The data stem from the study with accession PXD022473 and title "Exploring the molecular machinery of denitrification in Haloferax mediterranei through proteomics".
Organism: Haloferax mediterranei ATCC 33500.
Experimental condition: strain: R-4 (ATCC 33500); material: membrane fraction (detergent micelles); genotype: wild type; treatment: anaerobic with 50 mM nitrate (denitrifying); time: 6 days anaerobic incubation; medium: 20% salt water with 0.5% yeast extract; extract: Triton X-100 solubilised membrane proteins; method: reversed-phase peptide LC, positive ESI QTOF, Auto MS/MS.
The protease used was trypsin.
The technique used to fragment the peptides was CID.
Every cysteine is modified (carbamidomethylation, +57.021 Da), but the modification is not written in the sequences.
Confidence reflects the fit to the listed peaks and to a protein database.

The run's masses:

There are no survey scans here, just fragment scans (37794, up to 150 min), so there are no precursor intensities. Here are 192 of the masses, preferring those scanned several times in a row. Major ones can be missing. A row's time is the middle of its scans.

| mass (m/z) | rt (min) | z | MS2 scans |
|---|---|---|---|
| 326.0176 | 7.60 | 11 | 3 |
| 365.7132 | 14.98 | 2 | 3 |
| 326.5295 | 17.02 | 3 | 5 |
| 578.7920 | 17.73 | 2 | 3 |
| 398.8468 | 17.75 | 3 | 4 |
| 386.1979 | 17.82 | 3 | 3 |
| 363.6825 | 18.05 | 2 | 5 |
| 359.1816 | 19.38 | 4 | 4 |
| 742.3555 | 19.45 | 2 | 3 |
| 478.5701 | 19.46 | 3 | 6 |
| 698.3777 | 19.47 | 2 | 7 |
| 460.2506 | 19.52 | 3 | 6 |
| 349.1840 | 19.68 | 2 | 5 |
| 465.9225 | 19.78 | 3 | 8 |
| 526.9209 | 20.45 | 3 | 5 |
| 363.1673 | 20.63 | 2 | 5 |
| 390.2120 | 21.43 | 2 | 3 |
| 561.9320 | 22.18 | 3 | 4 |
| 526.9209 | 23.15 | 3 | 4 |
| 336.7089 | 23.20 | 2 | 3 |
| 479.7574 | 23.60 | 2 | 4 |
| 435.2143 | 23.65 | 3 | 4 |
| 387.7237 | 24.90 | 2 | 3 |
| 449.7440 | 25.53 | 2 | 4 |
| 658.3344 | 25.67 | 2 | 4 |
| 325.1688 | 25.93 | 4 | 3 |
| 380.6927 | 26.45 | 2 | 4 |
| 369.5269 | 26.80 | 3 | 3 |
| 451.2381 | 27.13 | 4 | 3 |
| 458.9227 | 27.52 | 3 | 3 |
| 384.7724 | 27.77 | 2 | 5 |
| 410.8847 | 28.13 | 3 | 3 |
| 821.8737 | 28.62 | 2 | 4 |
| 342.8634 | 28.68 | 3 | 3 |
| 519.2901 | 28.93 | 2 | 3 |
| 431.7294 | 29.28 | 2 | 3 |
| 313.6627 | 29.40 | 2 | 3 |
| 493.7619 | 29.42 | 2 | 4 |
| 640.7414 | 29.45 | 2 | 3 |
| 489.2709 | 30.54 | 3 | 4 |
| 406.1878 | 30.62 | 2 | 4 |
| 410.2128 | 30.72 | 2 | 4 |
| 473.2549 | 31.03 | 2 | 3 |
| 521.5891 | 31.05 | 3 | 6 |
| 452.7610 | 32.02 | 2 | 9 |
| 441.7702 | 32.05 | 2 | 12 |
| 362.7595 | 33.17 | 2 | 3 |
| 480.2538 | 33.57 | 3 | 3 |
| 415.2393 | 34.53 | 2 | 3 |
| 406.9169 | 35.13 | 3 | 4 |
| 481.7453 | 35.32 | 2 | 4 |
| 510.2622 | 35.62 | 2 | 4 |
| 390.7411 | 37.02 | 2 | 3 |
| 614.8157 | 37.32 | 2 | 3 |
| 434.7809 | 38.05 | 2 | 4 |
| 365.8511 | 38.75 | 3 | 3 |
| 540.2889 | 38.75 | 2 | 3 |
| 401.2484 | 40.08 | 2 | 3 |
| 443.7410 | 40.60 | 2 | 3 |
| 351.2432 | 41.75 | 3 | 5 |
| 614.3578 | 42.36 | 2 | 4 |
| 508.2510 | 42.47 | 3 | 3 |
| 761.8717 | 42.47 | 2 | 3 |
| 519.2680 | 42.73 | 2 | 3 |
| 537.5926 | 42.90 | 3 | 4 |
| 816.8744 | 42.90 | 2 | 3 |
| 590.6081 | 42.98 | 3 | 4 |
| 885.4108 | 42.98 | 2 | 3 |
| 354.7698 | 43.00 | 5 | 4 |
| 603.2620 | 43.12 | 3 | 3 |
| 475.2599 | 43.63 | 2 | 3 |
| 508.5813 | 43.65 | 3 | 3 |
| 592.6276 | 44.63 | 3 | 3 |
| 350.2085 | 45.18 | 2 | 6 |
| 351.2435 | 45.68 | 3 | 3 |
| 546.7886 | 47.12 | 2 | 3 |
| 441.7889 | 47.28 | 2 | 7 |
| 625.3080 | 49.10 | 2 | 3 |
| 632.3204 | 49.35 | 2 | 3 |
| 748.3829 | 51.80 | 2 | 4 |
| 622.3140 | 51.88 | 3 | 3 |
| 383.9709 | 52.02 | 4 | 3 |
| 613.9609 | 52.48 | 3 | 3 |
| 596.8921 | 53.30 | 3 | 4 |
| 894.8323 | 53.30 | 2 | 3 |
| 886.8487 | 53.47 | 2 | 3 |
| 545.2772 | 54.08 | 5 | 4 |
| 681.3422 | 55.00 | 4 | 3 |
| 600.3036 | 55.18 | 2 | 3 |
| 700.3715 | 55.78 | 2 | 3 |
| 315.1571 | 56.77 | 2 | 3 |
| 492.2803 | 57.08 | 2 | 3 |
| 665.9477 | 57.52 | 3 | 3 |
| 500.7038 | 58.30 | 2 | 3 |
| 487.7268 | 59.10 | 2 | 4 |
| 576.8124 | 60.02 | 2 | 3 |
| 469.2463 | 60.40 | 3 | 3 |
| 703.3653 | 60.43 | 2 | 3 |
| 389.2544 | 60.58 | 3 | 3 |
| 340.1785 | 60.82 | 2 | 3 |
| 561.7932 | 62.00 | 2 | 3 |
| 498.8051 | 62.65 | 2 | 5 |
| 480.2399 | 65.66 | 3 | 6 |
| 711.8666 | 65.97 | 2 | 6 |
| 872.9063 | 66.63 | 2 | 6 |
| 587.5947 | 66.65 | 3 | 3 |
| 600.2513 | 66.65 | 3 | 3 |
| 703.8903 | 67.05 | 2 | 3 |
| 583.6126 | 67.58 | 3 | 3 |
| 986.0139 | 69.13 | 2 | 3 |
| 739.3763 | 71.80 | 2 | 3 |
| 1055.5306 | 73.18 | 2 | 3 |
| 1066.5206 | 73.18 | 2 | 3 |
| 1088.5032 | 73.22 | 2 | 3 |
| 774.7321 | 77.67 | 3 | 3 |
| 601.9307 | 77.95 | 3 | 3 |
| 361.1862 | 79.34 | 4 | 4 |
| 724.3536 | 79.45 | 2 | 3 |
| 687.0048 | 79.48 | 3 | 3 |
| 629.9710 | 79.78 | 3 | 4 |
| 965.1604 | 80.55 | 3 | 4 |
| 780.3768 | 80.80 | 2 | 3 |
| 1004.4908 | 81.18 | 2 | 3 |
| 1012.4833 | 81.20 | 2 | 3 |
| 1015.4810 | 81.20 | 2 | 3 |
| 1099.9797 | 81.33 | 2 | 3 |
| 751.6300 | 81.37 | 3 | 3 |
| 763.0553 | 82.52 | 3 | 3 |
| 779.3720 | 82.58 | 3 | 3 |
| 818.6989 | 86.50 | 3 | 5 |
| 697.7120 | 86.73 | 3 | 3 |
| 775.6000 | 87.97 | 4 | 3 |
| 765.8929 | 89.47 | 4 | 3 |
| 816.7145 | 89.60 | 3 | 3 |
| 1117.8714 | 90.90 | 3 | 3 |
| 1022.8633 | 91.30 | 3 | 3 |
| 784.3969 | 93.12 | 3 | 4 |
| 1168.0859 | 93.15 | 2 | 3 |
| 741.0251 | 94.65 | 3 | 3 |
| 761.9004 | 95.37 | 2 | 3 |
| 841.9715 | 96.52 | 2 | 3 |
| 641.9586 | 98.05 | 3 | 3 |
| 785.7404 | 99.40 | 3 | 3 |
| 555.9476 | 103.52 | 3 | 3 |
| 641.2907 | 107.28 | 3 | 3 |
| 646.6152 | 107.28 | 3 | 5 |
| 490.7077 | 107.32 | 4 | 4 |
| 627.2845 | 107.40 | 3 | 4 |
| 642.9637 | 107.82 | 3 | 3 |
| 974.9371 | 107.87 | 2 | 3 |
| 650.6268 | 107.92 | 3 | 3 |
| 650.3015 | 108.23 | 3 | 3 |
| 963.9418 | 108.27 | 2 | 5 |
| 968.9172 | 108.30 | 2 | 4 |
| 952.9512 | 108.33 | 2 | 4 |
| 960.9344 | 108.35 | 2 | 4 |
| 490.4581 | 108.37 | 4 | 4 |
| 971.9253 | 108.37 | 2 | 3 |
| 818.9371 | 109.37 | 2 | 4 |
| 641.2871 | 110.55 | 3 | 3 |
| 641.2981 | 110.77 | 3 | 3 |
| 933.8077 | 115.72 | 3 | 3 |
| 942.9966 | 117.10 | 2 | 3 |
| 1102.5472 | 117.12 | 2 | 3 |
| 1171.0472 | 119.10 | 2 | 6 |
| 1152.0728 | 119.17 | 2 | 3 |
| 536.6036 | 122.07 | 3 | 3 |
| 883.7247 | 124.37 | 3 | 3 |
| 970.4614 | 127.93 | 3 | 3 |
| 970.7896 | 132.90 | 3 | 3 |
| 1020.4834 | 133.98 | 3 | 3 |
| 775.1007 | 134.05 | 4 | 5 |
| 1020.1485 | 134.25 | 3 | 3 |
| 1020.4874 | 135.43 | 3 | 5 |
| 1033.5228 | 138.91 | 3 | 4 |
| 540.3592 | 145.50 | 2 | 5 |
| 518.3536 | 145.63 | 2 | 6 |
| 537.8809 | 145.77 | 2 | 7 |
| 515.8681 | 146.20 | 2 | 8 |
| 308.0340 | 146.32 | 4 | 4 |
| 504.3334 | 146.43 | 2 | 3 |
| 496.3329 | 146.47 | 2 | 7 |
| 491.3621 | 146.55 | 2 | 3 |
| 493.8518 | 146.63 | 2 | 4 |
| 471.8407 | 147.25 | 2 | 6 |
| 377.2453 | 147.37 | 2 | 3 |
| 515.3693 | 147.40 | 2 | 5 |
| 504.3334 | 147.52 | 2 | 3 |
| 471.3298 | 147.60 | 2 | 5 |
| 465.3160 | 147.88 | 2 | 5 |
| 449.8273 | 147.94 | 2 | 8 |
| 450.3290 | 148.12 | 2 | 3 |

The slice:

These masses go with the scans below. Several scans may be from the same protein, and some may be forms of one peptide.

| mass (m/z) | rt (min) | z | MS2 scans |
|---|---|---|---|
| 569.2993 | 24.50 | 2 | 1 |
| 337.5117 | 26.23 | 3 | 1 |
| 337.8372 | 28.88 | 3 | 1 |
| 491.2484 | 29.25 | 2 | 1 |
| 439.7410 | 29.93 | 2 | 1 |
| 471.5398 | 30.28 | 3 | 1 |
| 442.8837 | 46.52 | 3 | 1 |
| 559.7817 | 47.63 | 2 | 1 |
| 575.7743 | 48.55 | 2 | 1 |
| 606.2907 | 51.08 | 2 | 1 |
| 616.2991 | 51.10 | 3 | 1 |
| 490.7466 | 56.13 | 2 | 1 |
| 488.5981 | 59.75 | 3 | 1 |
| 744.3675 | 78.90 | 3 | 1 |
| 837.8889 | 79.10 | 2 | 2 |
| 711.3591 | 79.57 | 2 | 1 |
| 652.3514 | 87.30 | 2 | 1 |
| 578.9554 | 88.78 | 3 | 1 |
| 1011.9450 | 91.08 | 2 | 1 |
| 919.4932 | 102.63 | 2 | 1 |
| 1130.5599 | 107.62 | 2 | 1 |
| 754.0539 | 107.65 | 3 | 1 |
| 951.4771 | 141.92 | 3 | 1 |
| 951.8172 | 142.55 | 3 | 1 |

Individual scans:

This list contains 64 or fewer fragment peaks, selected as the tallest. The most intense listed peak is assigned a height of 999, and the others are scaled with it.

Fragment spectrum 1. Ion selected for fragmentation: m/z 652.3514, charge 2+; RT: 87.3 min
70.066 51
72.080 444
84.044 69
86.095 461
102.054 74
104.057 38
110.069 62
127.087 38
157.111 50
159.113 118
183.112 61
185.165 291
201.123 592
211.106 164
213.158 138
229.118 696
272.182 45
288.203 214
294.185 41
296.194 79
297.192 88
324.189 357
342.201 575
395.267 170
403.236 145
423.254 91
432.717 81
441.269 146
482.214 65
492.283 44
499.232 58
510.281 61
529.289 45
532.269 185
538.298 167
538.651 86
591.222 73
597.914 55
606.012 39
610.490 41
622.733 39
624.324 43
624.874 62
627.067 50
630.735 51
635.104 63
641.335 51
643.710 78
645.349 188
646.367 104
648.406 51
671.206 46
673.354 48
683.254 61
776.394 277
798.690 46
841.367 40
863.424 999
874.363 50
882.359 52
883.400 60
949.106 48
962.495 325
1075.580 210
Fragment annotation:
Imm-V: 72.080
Imm-E-18: 84.044
Imm-L/I: 86.095
a1: 102.054
internal VL-28: 185.165
a2: 201.123
b2-18: 211.106
internal VL: 213.158
b2: 229.118
y2: 288.203
b3-18: 324.189
b3: 342.201
y3: 403.236
b4-18: 423.254
b4: 441.269
y9-18^2: 529.289
y4: 532.269
y9^2: 538.298
b6-18: 641.335
y5: 645.349
y6: 776.394
y7: 863.424
y8: 962.495
y9: 1075.580
Top hit: EVLVSMIEDIR
Probability: 99%
Close rivals: none

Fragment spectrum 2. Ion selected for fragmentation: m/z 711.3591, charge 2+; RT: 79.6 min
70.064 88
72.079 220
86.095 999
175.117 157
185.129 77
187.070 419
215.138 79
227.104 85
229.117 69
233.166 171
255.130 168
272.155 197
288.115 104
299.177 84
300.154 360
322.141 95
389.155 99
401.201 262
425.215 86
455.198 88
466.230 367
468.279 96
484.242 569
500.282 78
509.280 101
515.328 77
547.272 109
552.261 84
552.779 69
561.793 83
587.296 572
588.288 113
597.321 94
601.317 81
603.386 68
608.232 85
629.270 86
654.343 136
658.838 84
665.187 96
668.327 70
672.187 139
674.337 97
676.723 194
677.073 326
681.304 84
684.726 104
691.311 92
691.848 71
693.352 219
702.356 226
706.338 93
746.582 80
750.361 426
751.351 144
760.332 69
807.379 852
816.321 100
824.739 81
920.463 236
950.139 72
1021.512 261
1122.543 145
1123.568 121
Fragment annotation:
Imm-P: 70.064
Imm-L/I: 86.095
y1: 175.117
internal AL: 185.129
b2: 187.070
internal LT: 215.138
b3: 300.154
b4: 401.201
b5-18: 484.242
y9-18^2: 552.779
y9^2: 561.793
y4: 587.296
b6-18: 597.321
b7-18: 654.343
precursor-18^2: 702.356
y5: 750.361
y6: 807.379
y7: 920.463
y8: 1021.512
y9: 1122.543
Top hit: DALTTLGYPWER
Probability: 99%
Close rivals: none

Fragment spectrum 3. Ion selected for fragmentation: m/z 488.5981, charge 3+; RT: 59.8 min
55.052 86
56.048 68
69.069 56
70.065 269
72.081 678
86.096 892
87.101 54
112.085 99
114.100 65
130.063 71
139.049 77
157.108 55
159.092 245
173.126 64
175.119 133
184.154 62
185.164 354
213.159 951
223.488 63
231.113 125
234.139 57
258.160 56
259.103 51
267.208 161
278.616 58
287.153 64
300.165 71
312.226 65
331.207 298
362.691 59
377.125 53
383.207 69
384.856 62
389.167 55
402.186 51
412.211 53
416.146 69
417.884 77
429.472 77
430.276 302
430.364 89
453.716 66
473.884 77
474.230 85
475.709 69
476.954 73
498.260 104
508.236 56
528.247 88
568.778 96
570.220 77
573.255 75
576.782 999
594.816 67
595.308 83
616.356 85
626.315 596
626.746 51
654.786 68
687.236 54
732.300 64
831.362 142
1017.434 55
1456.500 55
Fragment annotation:
Imm-P: 70.065
Imm-V: 72.081
Imm-L/I: 86.096
Imm-L/I 13C: 87.101
Imm-R-17: 112.085
y1-18: 157.108
Imm-W: 159.092
y1: 175.119
a2: 185.164
b2: 213.159
b3: 312.226
y10^3: 384.856
y3: 498.260
y9^2: 528.247
y10^2: 576.782
y11^2: 626.315
Top hit: IVVPGDGTNIWHR
Probability: 90%
Close rivals: none

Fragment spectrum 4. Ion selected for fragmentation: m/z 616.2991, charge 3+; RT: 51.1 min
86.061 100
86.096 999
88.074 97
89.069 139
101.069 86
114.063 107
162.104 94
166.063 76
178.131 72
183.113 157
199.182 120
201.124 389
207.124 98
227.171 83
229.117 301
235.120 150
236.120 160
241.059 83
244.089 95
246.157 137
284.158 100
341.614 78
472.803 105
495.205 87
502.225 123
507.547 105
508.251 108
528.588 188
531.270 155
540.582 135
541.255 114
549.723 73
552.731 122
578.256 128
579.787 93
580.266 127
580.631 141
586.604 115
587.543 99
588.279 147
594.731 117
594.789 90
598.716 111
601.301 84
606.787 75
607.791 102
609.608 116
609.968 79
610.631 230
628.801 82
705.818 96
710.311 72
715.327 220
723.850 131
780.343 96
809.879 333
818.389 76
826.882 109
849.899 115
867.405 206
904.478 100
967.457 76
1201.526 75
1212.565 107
Fragment annotation:
Imm-L/I: 86.096
a2: 201.124
b2: 229.117
y2: 246.157
y4: 508.251
y11^2: 606.787
precursor-17^3: 610.631
y13-17^2: 715.327
y13^2: 723.850
y15^2: 809.879
y16^2: 867.405
y11: 1212.565
Top hit: LDTAPHPFSSGTQFDAR
Probability: 90%
Close rivals: none

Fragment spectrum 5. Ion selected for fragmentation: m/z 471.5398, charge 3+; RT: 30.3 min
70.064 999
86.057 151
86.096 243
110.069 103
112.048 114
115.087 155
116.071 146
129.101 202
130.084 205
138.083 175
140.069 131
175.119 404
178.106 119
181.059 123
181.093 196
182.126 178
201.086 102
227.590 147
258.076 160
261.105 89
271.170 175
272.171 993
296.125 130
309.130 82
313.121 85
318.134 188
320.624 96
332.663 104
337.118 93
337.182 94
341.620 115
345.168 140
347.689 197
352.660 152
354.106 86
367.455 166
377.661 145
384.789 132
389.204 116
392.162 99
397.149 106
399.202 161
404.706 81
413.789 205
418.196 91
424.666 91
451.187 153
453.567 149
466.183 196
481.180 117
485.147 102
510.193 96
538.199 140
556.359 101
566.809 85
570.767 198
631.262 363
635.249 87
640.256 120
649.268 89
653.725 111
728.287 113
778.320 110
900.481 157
Fragment annotation:
Imm-P: 70.064
Imm-H: 110.069
y1: 175.119
y2: 272.171
b3: 309.130
b6^2: 318.134
internal NHDN: 481.180
b5: 538.199
y5: 631.262
b6: 635.249
Top hit: GNHDNPFEDDPR
Probability: 90%
Close rivals: none

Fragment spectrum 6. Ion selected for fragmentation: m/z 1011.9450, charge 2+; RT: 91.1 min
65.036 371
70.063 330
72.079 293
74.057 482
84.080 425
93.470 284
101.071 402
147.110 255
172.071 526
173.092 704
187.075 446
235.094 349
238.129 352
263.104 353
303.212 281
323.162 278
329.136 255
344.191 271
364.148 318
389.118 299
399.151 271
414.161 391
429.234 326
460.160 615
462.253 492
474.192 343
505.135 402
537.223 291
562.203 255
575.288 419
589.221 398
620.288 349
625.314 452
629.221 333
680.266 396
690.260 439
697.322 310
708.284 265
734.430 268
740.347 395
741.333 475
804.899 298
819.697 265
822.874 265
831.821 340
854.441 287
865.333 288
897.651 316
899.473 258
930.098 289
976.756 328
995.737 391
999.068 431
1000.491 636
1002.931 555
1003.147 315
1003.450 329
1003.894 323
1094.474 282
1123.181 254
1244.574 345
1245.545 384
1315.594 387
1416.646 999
Fragment annotation:
Imm-V: 72.079
Imm-K-17: 84.080
y1: 147.110
b2: 173.092
internal DFT: 364.148
b5: 460.160
y4: 462.253
b6-18: 589.221
y5: 625.314
b7-18: 690.260
b7: 708.284
y6: 740.347
y8: 1000.491
precursor-18^2: 1002.931
precursor-17^2: 1003.450
y10: 1244.574
y11: 1315.594
y12: 1416.646
Top hit: ATGDDFTADEFIDYVESK
Probability: 99%
Close rivals: none

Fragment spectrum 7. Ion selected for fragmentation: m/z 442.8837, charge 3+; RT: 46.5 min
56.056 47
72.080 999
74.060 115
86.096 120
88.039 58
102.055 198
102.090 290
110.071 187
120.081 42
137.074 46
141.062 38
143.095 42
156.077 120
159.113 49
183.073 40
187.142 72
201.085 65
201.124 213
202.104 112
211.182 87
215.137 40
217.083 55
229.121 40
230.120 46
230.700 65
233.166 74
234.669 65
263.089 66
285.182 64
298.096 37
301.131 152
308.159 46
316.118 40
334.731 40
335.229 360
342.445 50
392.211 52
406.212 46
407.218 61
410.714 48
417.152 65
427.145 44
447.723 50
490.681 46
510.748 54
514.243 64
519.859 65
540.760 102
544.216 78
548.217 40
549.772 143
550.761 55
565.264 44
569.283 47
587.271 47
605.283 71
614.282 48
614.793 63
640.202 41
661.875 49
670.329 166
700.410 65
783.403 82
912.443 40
Fragment annotation:
Imm-V: 72.080
Imm-T: 74.060
Imm-L/I: 86.096
Imm-D: 88.039
Imm-E: 102.055
Imm-H: 110.071
y1: 156.077
internal LT-28: 187.142
internal EA: 201.085
a2: 201.124
internal LT: 215.137
b2: 229.121
internal YH: 301.131
y6^2: 392.211
y3: 406.212
y7-18^2: 447.723
y8^2: 514.243
y9-18^2: 540.760
b5: 544.216
y9^2: 549.772
y4: 569.283
y10-18^2: 605.283
y10^2: 614.282
y5: 670.329
y6: 783.403
y7: 912.443
Top hit: VEADELTYHLH
Probability: 99%
Close rivals: none

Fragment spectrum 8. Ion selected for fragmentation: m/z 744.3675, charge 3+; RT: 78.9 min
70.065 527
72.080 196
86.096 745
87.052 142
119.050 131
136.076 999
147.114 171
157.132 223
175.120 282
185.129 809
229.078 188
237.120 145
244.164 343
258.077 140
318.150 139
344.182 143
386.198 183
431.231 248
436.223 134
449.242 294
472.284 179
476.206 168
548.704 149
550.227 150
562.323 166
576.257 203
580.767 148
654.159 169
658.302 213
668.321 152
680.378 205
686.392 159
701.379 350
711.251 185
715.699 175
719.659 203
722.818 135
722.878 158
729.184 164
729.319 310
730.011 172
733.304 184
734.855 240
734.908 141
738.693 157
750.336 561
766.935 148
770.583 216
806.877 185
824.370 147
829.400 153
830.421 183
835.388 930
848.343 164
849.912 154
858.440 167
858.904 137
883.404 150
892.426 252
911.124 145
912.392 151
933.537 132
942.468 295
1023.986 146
Fragment annotation:
Imm-P: 70.065
Imm-L/I: 86.096
Imm-Y: 136.076
a2: 157.132
y1: 175.120
b2: 185.129
b4-18: 431.231
b4: 449.242
y4: 476.206
b5: 562.323
precursor-17^3: 738.693
y13^2: 750.336
y14^2: 806.877
y15^2: 835.388
y8: 858.440
y17^2: 942.468
y18^2: 1023.986
Top hit: ALYTLGLPDEHYATPLGEDR
Probability: 85%
Close rivals: something else (15%)

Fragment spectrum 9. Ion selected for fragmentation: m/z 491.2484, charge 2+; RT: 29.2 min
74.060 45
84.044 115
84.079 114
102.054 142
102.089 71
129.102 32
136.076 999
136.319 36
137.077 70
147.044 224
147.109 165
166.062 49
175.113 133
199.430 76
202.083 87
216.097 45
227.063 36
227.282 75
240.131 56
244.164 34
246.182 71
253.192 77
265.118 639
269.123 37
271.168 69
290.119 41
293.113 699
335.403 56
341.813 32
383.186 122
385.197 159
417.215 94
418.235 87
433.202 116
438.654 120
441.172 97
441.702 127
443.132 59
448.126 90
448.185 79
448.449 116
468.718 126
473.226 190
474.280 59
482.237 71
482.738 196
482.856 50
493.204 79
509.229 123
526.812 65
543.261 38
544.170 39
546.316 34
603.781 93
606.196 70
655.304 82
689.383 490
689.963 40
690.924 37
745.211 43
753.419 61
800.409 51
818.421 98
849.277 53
Fragment annotation:
Imm-T: 74.060
Imm-E-18: 84.044
Imm-E: 102.054
y1-18: 129.102
Imm-Y: 136.076
internal TN: 216.097
y2: 246.182
a2: 265.118
b2: 293.113
precursor-18^2: 482.237
precursor-17^2: 482.738
b5-17: 606.196
y6: 689.383
y7-18: 800.409
y7: 818.421
Top hit: YETNDLVK
Probability: 85%
Close rivals: something else (15%)

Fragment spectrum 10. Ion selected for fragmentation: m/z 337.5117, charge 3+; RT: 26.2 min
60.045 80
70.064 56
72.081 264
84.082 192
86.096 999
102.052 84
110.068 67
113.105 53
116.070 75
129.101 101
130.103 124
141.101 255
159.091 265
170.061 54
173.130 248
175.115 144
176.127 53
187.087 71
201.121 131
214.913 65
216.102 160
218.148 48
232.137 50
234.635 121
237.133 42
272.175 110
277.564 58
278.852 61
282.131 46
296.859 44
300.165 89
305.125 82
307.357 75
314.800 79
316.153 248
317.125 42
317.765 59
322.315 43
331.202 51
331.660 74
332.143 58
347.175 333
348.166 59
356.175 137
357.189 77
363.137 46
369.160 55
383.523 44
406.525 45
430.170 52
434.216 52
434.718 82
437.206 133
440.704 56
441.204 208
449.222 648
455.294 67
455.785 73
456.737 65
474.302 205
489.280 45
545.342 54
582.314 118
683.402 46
Fragment annotation:
Imm-V: 72.081
Imm-L/I: 86.096
Imm-H: 110.068
Imm-W: 159.091
y1: 175.115
y2: 232.137
y4^2: 234.635
internal HV: 237.133
a2: 272.175
b2: 300.165
y3: 331.202
b5-18^2: 331.660
b5-17^2: 332.143
y6-18^2: 347.175
y6^2: 356.175
internal WEN: 430.170
y7-17^2: 440.704
y7^2: 449.222
y5: 582.314
Top hit: LWENHVGR
Probability: 99%
Close rivals: none

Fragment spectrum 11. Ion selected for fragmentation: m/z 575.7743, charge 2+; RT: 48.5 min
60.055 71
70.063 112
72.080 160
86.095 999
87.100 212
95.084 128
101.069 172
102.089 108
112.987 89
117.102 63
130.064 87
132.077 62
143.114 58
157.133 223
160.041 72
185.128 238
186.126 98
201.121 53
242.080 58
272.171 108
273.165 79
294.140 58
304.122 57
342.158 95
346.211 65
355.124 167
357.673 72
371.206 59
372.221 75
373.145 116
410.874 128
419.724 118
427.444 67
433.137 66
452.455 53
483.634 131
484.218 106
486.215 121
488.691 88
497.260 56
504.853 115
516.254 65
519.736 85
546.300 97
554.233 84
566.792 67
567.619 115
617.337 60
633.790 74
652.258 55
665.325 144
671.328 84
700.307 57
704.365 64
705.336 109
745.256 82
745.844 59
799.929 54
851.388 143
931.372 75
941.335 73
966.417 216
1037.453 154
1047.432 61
Fragment annotation:
Imm-L/I: 86.095
Imm-L/I 13C: 87.100
a2: 157.133
b2: 185.128
b5: 486.215
y5: 665.325
y7: 851.388
y8: 966.417
y9: 1037.453
Top hit: IADGEFDDLR
Probability: 90%
Close rivals: none

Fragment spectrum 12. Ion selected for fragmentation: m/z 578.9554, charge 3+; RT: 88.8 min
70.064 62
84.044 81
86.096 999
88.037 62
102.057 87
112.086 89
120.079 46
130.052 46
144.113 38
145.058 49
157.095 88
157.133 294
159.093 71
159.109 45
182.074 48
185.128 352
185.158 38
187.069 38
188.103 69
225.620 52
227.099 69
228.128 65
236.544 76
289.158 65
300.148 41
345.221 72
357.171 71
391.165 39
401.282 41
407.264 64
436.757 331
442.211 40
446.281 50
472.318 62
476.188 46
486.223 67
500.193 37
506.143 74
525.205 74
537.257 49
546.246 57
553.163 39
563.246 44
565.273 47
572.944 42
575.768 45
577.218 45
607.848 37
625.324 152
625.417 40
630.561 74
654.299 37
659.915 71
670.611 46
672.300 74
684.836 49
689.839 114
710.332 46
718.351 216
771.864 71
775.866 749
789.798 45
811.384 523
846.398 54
Fragment annotation:
Imm-E-18: 84.044
Imm-L/I: 86.096
Imm-R-17: 112.086
Imm-F: 120.079
a2: 157.133
Imm-W: 159.093
b2: 185.128
b4: 357.171
y6^2: 436.757
b5: 486.223
precursor-18^3: 572.944
y9^2: 625.324
y10^2: 689.839
y11^2: 718.351
b13-18^2: 771.864
y12^2: 775.866
y13^2: 811.384
Top hit: IADGEFDDLREWLR
Probability: 90%
Close rivals: none

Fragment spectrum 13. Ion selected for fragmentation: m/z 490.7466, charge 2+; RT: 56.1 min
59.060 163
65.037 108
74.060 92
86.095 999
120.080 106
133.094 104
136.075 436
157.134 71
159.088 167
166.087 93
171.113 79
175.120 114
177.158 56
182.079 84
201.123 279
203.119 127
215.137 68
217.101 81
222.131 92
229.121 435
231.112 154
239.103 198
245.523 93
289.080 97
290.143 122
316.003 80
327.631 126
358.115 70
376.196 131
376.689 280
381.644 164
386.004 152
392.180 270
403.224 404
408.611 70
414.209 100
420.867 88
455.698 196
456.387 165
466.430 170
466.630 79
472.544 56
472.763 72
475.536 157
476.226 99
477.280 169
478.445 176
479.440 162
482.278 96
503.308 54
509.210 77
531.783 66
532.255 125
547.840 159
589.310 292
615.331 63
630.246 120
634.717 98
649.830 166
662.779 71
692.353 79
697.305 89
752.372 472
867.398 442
Fragment annotation:
Imm-L/I: 86.095
Imm-Y: 136.075
y1: 175.120
a2: 201.123
b2: 229.121
y2: 290.143
y5^2: 376.689
b3: 392.180
y3: 403.224
y4: 589.310
y5: 752.372
y6: 867.398
Top hit: LDYWIDR
Probability: 99%
Close rivals: none

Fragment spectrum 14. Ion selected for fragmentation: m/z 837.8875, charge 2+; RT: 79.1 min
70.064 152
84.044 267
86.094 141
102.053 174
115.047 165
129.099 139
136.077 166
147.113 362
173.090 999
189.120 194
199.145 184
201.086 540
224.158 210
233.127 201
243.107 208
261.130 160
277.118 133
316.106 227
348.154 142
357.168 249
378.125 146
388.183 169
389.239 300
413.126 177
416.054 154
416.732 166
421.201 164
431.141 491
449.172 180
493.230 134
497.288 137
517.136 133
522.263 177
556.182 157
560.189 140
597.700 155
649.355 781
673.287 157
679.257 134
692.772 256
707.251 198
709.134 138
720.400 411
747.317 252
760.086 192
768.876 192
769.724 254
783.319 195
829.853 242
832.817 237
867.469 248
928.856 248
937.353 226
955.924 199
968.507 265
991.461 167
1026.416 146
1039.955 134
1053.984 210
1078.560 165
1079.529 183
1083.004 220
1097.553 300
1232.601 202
Fragment annotation:
Imm-P: 70.064
Imm-E-18: 84.044
Imm-E: 102.053
Imm-Y: 136.077
y1: 147.113
a2: 173.090
b2: 201.086
internal FE: 277.118
y3: 389.239
b4-18: 413.126
b4: 431.141
y5: 649.355
a6: 679.257
b6: 707.251
y6: 720.400
y7: 867.469
b8-18: 937.353
y8: 968.507
b9: 1026.416
y9-18: 1079.529
y9: 1097.553
Top hit: AEDDFETFAPYLEK
Probability: 99%
Close rivals: none

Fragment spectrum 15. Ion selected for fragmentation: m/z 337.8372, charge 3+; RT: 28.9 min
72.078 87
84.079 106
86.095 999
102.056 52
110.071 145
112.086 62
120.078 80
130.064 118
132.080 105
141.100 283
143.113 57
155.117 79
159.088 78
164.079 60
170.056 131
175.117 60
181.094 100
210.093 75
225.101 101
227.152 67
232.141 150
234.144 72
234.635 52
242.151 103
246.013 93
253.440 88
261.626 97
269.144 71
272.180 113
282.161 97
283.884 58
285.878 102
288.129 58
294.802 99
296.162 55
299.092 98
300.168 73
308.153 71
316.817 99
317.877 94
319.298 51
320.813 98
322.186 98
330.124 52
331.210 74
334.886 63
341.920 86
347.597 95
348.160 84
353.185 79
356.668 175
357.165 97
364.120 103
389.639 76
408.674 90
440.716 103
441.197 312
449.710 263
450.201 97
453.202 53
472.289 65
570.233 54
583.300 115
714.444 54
Against scan 10, the neutral mass is about 0.98 Da heavier. The peaks in common include scan 10's b2, y1, y2, y3 and y4^2. Moved by the same mass, divided by the ion's charge: that scan's y5 to 583.300, y6^2 to 356.668, y7^2 to 449.710.
Fragment annotation:
Imm-V: 72.078
Imm-L/I: 86.095
Imm-H: 110.071
Imm-R-17: 112.086
Imm-W: 159.088
y1: 175.117
y2: 232.141
y4^2: 234.635
a2: 272.180
b2-18: 282.161
b2: 300.168
y3: 331.210
y6-17^2: 348.160
y6^2: 356.668
y7-17^2: 441.197
y7^2: 449.710
y5: 583.300
Top hit: LWEN(+0.98)HVGR
Probability: 98%
Close rivals: none

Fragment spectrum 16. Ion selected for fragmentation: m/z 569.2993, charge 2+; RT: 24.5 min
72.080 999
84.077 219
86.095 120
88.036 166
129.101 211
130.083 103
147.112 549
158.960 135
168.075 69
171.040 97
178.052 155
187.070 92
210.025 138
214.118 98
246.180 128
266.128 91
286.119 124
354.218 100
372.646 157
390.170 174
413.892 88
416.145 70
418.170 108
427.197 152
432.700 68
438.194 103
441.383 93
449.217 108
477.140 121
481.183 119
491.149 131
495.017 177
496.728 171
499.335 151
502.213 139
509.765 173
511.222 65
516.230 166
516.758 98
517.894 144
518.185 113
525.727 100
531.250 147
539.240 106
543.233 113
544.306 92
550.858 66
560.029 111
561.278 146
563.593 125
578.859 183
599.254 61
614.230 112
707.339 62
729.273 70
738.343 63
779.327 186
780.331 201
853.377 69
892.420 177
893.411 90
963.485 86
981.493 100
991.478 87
Fragment annotation:
Imm-V: 72.080
Imm-L/I: 86.095
y1-18: 129.101
y1: 147.112
y2: 246.180
b6^2: 390.170
b7-17^2: 438.194
b3: 449.217
b6: 779.327
b7: 892.420
y8-18: 963.485
y8: 981.493
b8: 991.478
Top hit: RYETNDLVK
Probability: 99%
Close rivals: none

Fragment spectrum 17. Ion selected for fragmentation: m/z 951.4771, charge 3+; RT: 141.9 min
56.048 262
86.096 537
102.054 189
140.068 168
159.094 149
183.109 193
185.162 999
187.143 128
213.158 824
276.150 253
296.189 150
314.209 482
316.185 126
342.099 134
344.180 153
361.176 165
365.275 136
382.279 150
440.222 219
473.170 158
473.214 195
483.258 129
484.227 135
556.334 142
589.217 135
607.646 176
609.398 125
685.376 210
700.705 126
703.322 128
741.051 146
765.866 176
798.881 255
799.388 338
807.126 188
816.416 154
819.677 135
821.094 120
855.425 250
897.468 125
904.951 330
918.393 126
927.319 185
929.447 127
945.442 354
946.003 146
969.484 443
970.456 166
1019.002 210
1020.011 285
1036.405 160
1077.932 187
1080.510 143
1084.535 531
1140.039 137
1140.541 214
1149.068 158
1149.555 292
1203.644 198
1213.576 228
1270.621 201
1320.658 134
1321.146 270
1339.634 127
Fragment annotation:
Imm-L/I: 86.096
Imm-E: 102.054
a2: 185.162
b2: 213.158
b3: 314.209
internal TLE: 344.180
y3: 361.176
y8-17^2: 440.222
b5: 556.334
b6: 685.376
y16^2: 798.881
y16^2 13C: 799.388
b7: 816.416
y17^2: 855.425
b8-18: 897.468
y18^2: 904.951
y19^2: 969.484
y20^2: 1019.002
y21^2: 1084.535
y22-18^2: 1140.039
y22-17^2: 1140.541
y22^2: 1149.068
y23^2: 1213.576
y25^2: 1320.658
y13: 1339.634
Top hit: LVTLEEMVEVIADAAGTDVEVVHAGER
Probability: 90%
Close rivals: none

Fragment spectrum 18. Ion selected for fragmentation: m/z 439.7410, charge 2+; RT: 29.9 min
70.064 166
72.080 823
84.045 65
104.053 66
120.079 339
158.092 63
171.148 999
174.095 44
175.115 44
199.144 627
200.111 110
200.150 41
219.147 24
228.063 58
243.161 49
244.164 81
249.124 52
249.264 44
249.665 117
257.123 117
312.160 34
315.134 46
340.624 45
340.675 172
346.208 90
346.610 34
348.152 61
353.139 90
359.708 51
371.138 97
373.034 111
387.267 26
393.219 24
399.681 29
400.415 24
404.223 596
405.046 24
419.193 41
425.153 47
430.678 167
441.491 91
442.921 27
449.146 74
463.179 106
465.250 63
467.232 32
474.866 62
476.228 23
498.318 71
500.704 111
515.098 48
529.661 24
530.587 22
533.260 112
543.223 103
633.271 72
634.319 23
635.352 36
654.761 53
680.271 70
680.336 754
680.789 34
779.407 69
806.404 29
Fragment annotation:
Imm-V: 72.080
Imm-E-18: 84.045
Imm-F: 120.079
y1-17: 158.092
a2: 171.148
b2: 199.144
b2 13C: 200.150
y6^2: 340.675
b3: 346.208
y4: 404.223
internal FEAA: 419.193
y5: 533.260
y6: 680.336
y7: 779.407
Top hit: VVFEAASR
Probability: 98%
Close rivals: none

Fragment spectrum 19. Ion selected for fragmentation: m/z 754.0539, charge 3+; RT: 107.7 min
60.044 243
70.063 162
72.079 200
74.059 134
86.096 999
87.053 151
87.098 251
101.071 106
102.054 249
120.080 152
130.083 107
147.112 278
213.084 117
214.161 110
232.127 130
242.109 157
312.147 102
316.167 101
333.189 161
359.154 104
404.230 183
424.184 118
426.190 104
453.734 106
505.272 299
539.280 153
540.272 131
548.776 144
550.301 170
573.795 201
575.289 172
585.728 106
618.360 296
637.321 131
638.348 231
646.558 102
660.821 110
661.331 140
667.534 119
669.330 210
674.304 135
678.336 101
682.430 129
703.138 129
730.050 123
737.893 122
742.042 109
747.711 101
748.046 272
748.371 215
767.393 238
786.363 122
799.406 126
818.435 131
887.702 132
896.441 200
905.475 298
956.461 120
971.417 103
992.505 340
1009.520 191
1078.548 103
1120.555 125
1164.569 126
Fragment annotation:
Imm-S: 60.044
Imm-P: 70.063
Imm-V: 72.079
y1^2: 74.059
Imm-L/I: 86.096
Imm-E: 102.054
y1: 147.112
y2-17: 316.167
y2: 333.189
y3: 404.230
b4: 426.190
y4: 505.272
b5: 539.280
y11-18^2: 573.795
y5: 618.360
b6: 638.348
precursor-18^3: 748.046
precursor-17^3: 748.371
b7: 767.393
y7: 818.435
b8: 896.441
y8: 905.475
y9: 992.505
b9: 1009.520
b10-18: 1078.548
y11: 1164.569
Top hit: VPNDLVEEISATSSEAITAWK
Probability: 99%
Close rivals: none

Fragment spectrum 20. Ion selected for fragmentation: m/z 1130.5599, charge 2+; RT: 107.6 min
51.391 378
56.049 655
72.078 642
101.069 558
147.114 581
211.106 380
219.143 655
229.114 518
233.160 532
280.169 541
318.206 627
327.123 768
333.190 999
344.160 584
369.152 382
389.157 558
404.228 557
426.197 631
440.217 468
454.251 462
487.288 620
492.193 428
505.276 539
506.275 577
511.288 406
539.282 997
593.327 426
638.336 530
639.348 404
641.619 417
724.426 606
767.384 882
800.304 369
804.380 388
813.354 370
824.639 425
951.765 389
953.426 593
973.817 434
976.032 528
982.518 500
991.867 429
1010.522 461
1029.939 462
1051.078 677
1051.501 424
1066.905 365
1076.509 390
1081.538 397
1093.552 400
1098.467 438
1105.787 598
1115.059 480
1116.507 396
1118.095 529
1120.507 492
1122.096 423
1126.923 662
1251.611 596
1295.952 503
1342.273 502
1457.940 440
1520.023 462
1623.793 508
Same neutral mass as scan 19, at another charge and at about the same time. Recurring here: that scan's b4, b5, b7, y1, y2, y3 and y4.
Fragment annotation:
Imm-V: 72.078
y1: 147.114
y2: 333.190
y3: 404.228
b4: 426.197
y4: 505.276
a5: 511.288
b5: 539.282
b7: 767.384
y10-17: 1076.509
y10: 1093.552
y12: 1251.611
Top hit: VPNDLVEEISATSSEAITAWK
Probability: 90%
Close rivals: none

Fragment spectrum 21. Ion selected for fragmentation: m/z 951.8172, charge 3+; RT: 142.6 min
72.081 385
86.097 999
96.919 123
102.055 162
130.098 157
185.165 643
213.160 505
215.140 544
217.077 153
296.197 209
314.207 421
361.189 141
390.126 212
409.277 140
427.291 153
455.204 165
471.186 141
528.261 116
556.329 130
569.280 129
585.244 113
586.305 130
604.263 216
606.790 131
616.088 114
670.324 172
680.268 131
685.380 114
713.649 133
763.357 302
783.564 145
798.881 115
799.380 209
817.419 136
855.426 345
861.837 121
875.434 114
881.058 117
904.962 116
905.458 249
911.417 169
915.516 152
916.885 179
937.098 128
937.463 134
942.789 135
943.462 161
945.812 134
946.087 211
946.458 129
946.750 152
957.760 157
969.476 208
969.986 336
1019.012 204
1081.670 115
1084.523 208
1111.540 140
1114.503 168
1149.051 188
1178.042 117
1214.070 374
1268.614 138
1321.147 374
Fragment annotation:
Imm-V: 72.081
Imm-L/I: 86.097
Imm-E: 102.055
a2: 185.165
b2: 213.160
internal TL: 215.140
b3-18: 296.197
b3: 314.207
y3: 361.189
b4-18: 409.277
b4: 427.291
b5: 556.329
y5: 569.280
y13^2: 670.324
b6: 685.380
y15^2: 763.357
y16^2: 798.881
y16^2 13C: 799.380
y17^2: 855.426
y18^2: 904.962
y18^2 13C: 905.458
precursor-17^3: 945.812
y19^2: 969.476
y19^2 13C: 969.986
y20^2: 1019.012
y21^2: 1084.523
y22^2: 1149.051
y12: 1268.614
Top hit: LVTLEEMVEVIADAAGTDVEVVHAGER at M+1
Probability: 99%
Close rivals: none

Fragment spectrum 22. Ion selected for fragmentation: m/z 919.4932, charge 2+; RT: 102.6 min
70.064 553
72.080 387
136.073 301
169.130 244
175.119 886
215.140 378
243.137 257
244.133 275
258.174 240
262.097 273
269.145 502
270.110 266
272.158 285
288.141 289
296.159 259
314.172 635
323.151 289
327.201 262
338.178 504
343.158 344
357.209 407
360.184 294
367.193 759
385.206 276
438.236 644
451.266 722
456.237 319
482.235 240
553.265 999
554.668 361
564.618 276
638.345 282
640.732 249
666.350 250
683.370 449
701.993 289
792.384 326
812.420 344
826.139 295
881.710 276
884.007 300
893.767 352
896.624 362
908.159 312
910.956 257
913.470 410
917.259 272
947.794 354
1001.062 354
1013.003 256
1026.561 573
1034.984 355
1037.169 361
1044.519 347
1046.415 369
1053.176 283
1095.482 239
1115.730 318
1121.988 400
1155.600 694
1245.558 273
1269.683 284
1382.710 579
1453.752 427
Fragment annotation:
Imm-V: 72.080
y1: 175.119
a2: 215.140
b2: 243.137
b3-18: 296.159
b3: 314.172
internal LAAA: 327.201
y2: 338.178
b4-18: 367.193
b4: 385.206
b5-18: 438.236
y3: 451.266
b5: 456.237
b6-17: 553.265
b7-17: 666.350
b7: 683.370
b8: 812.420
y7: 913.470
b10: 1026.561
y9: 1155.600
y11: 1382.710
y12: 1453.752
Top hit: ELAAANLELTDFVLYR
Probability: 99%
Close rivals: none

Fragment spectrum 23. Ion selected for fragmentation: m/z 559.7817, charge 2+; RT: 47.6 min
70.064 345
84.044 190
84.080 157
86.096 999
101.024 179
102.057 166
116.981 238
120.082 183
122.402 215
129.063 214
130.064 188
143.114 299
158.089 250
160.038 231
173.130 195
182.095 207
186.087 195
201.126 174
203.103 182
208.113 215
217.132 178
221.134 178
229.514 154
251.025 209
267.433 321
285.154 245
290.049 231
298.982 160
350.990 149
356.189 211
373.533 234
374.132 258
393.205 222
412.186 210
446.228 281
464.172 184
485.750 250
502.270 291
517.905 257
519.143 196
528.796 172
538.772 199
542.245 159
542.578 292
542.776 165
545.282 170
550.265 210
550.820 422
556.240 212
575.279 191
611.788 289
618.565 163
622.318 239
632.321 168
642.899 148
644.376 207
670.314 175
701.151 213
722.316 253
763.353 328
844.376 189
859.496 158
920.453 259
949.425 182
Fragment annotation:
Imm-P: 70.064
Imm-L/I: 86.096
b3: 285.154
b4: 356.189
y4: 545.282
b7-17: 670.314
y6: 763.353
Top hit: GINAMSIRPC
Probability: 50%
Close rivals: something else (50%)

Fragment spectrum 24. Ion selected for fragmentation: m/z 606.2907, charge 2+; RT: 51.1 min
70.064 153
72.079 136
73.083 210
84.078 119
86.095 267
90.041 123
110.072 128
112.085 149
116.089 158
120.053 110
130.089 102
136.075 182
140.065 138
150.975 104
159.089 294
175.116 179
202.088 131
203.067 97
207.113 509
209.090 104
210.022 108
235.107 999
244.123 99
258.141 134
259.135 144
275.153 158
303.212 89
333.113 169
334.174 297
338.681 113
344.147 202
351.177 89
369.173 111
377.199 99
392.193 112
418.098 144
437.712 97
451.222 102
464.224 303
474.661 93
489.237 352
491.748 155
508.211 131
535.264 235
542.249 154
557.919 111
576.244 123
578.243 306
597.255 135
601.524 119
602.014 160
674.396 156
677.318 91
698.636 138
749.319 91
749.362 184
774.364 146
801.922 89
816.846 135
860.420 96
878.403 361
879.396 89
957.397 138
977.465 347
Fragment annotation:
Imm-V: 72.079
Imm-Y: 136.075
y1: 175.116
a2: 207.113
b2: 235.107
internal VAS: 258.141
y5-18^2: 259.135
b3: 334.174
internal VED: 344.147
y3: 377.199
y4: 464.224
y9^2: 489.237
y5: 535.264
b5: 578.243
b6: 677.318
y7: 749.362
y8: 878.403
y9: 977.465
Top hit: AYVEDVASAMR
Probability: 99%
Close rivals: none

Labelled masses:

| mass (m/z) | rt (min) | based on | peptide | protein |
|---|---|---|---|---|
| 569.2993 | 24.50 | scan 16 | RYETNDLVK | Metal-dependent carboxypeptidase (I3R1L0) |
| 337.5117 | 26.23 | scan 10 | LWENHVGR | Metal-dependent carboxypeptidase (I3R1L0) |
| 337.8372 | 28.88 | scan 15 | LWEN(+0.98)HVGR | Metal-dependent carboxypeptidase (I3R1L0) |
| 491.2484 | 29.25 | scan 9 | YETNDLVK | Metal-dependent carboxypeptidase (I3R1L0) |
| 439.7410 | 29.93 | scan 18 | VVFEAASR | Epimerase (I3R2V3) |
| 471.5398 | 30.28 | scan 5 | GNHDNPFEDDPR | Epimerase (I3R2V3) |
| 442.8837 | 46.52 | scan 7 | VEADELTYHLH | Metal-dependent carboxypeptidase (I3R1L0) |
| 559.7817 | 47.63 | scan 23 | GINAMSIRPC (uncertain) | Epimerase (I3R2V3), if the peptide is right |
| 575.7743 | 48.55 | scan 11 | IADGEFDDLR | Metal-dependent carboxypeptidase (I3R1L0) |
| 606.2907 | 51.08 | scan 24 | AYVEDVASAMR | Epimerase (I3R2V3) |
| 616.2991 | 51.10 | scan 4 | LDTAPHPFSSGTQFDAR | Metal-dependent carboxypeptidase (I3R1L0) |
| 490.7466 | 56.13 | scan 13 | LDYWIDR | Epimerase (I3R2V3) |
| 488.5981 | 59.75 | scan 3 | IVVPGDGTNIWHR | Epimerase (I3R2V3) |
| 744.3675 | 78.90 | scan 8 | ALYTLGLPDEHYATPLGEDR | Metal-dependent carboxypeptidase (I3R1L0) |
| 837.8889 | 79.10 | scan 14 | AEDDFETFAPYLEK | Metal-dependent carboxypeptidase (I3R1L0) |
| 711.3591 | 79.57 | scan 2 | DALTTLGYPWER | Metal-dependent carboxypeptidase (I3R1L0) |
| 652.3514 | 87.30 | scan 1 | EVLVSMIEDIR | Metal-dependent carboxypeptidase (I3R1L0) |
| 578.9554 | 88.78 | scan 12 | IADGEFDDLREWLR | Metal-dependent carboxypeptidase (I3R1L0) |
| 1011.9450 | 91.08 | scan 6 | ATGDDFTADEFIDYVESK | Metal-dependent carboxypeptidase (I3R1L0) |
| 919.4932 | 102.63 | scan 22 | ELAAANLELTDFVLYR | Epimerase (I3R2V3) |
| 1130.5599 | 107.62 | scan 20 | VPNDLVEEISATSSEAITAWK | Metal-dependent carboxypeptidase (I3R1L0) |
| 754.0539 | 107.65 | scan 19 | VPNDLVEEISATSSEAITAWK | Metal-dependent carboxypeptidase (I3R1L0) |
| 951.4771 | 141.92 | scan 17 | LVTLEEMVEVIADAAGTDVEVVHAGER | Epimerase (I3R2V3) |
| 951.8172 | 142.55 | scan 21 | LVTLEEMVEVIADAAGTDVEVVHAGER at M+1 | Epimerase (I3R2V3) |

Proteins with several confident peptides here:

- Scans 1, 2, 4, 6, 7, 8, 9, 10, 11, 12, 14, 15, 16, 19 and 20: 13 peptides of Metal-dependent carboxypeptidase (HFX_0384, I3R1L0). These scans cover residues 101-121, 125-138, 182-192, 218-229, 232-248, 272-291, 302-309, 350-360, 446-459, 468-476 and 478-495 of its 502 residues.
- Scans 3, 5, 13, 17, 18, 21, 22 and 24: 7 peptides of Epimerase (HFX_0842, I3R2V3). These scans cover residues 34-45, 144-151, 173-179, 186-209 and 228-270 of its 329 residues. Scan 23 may belong here too.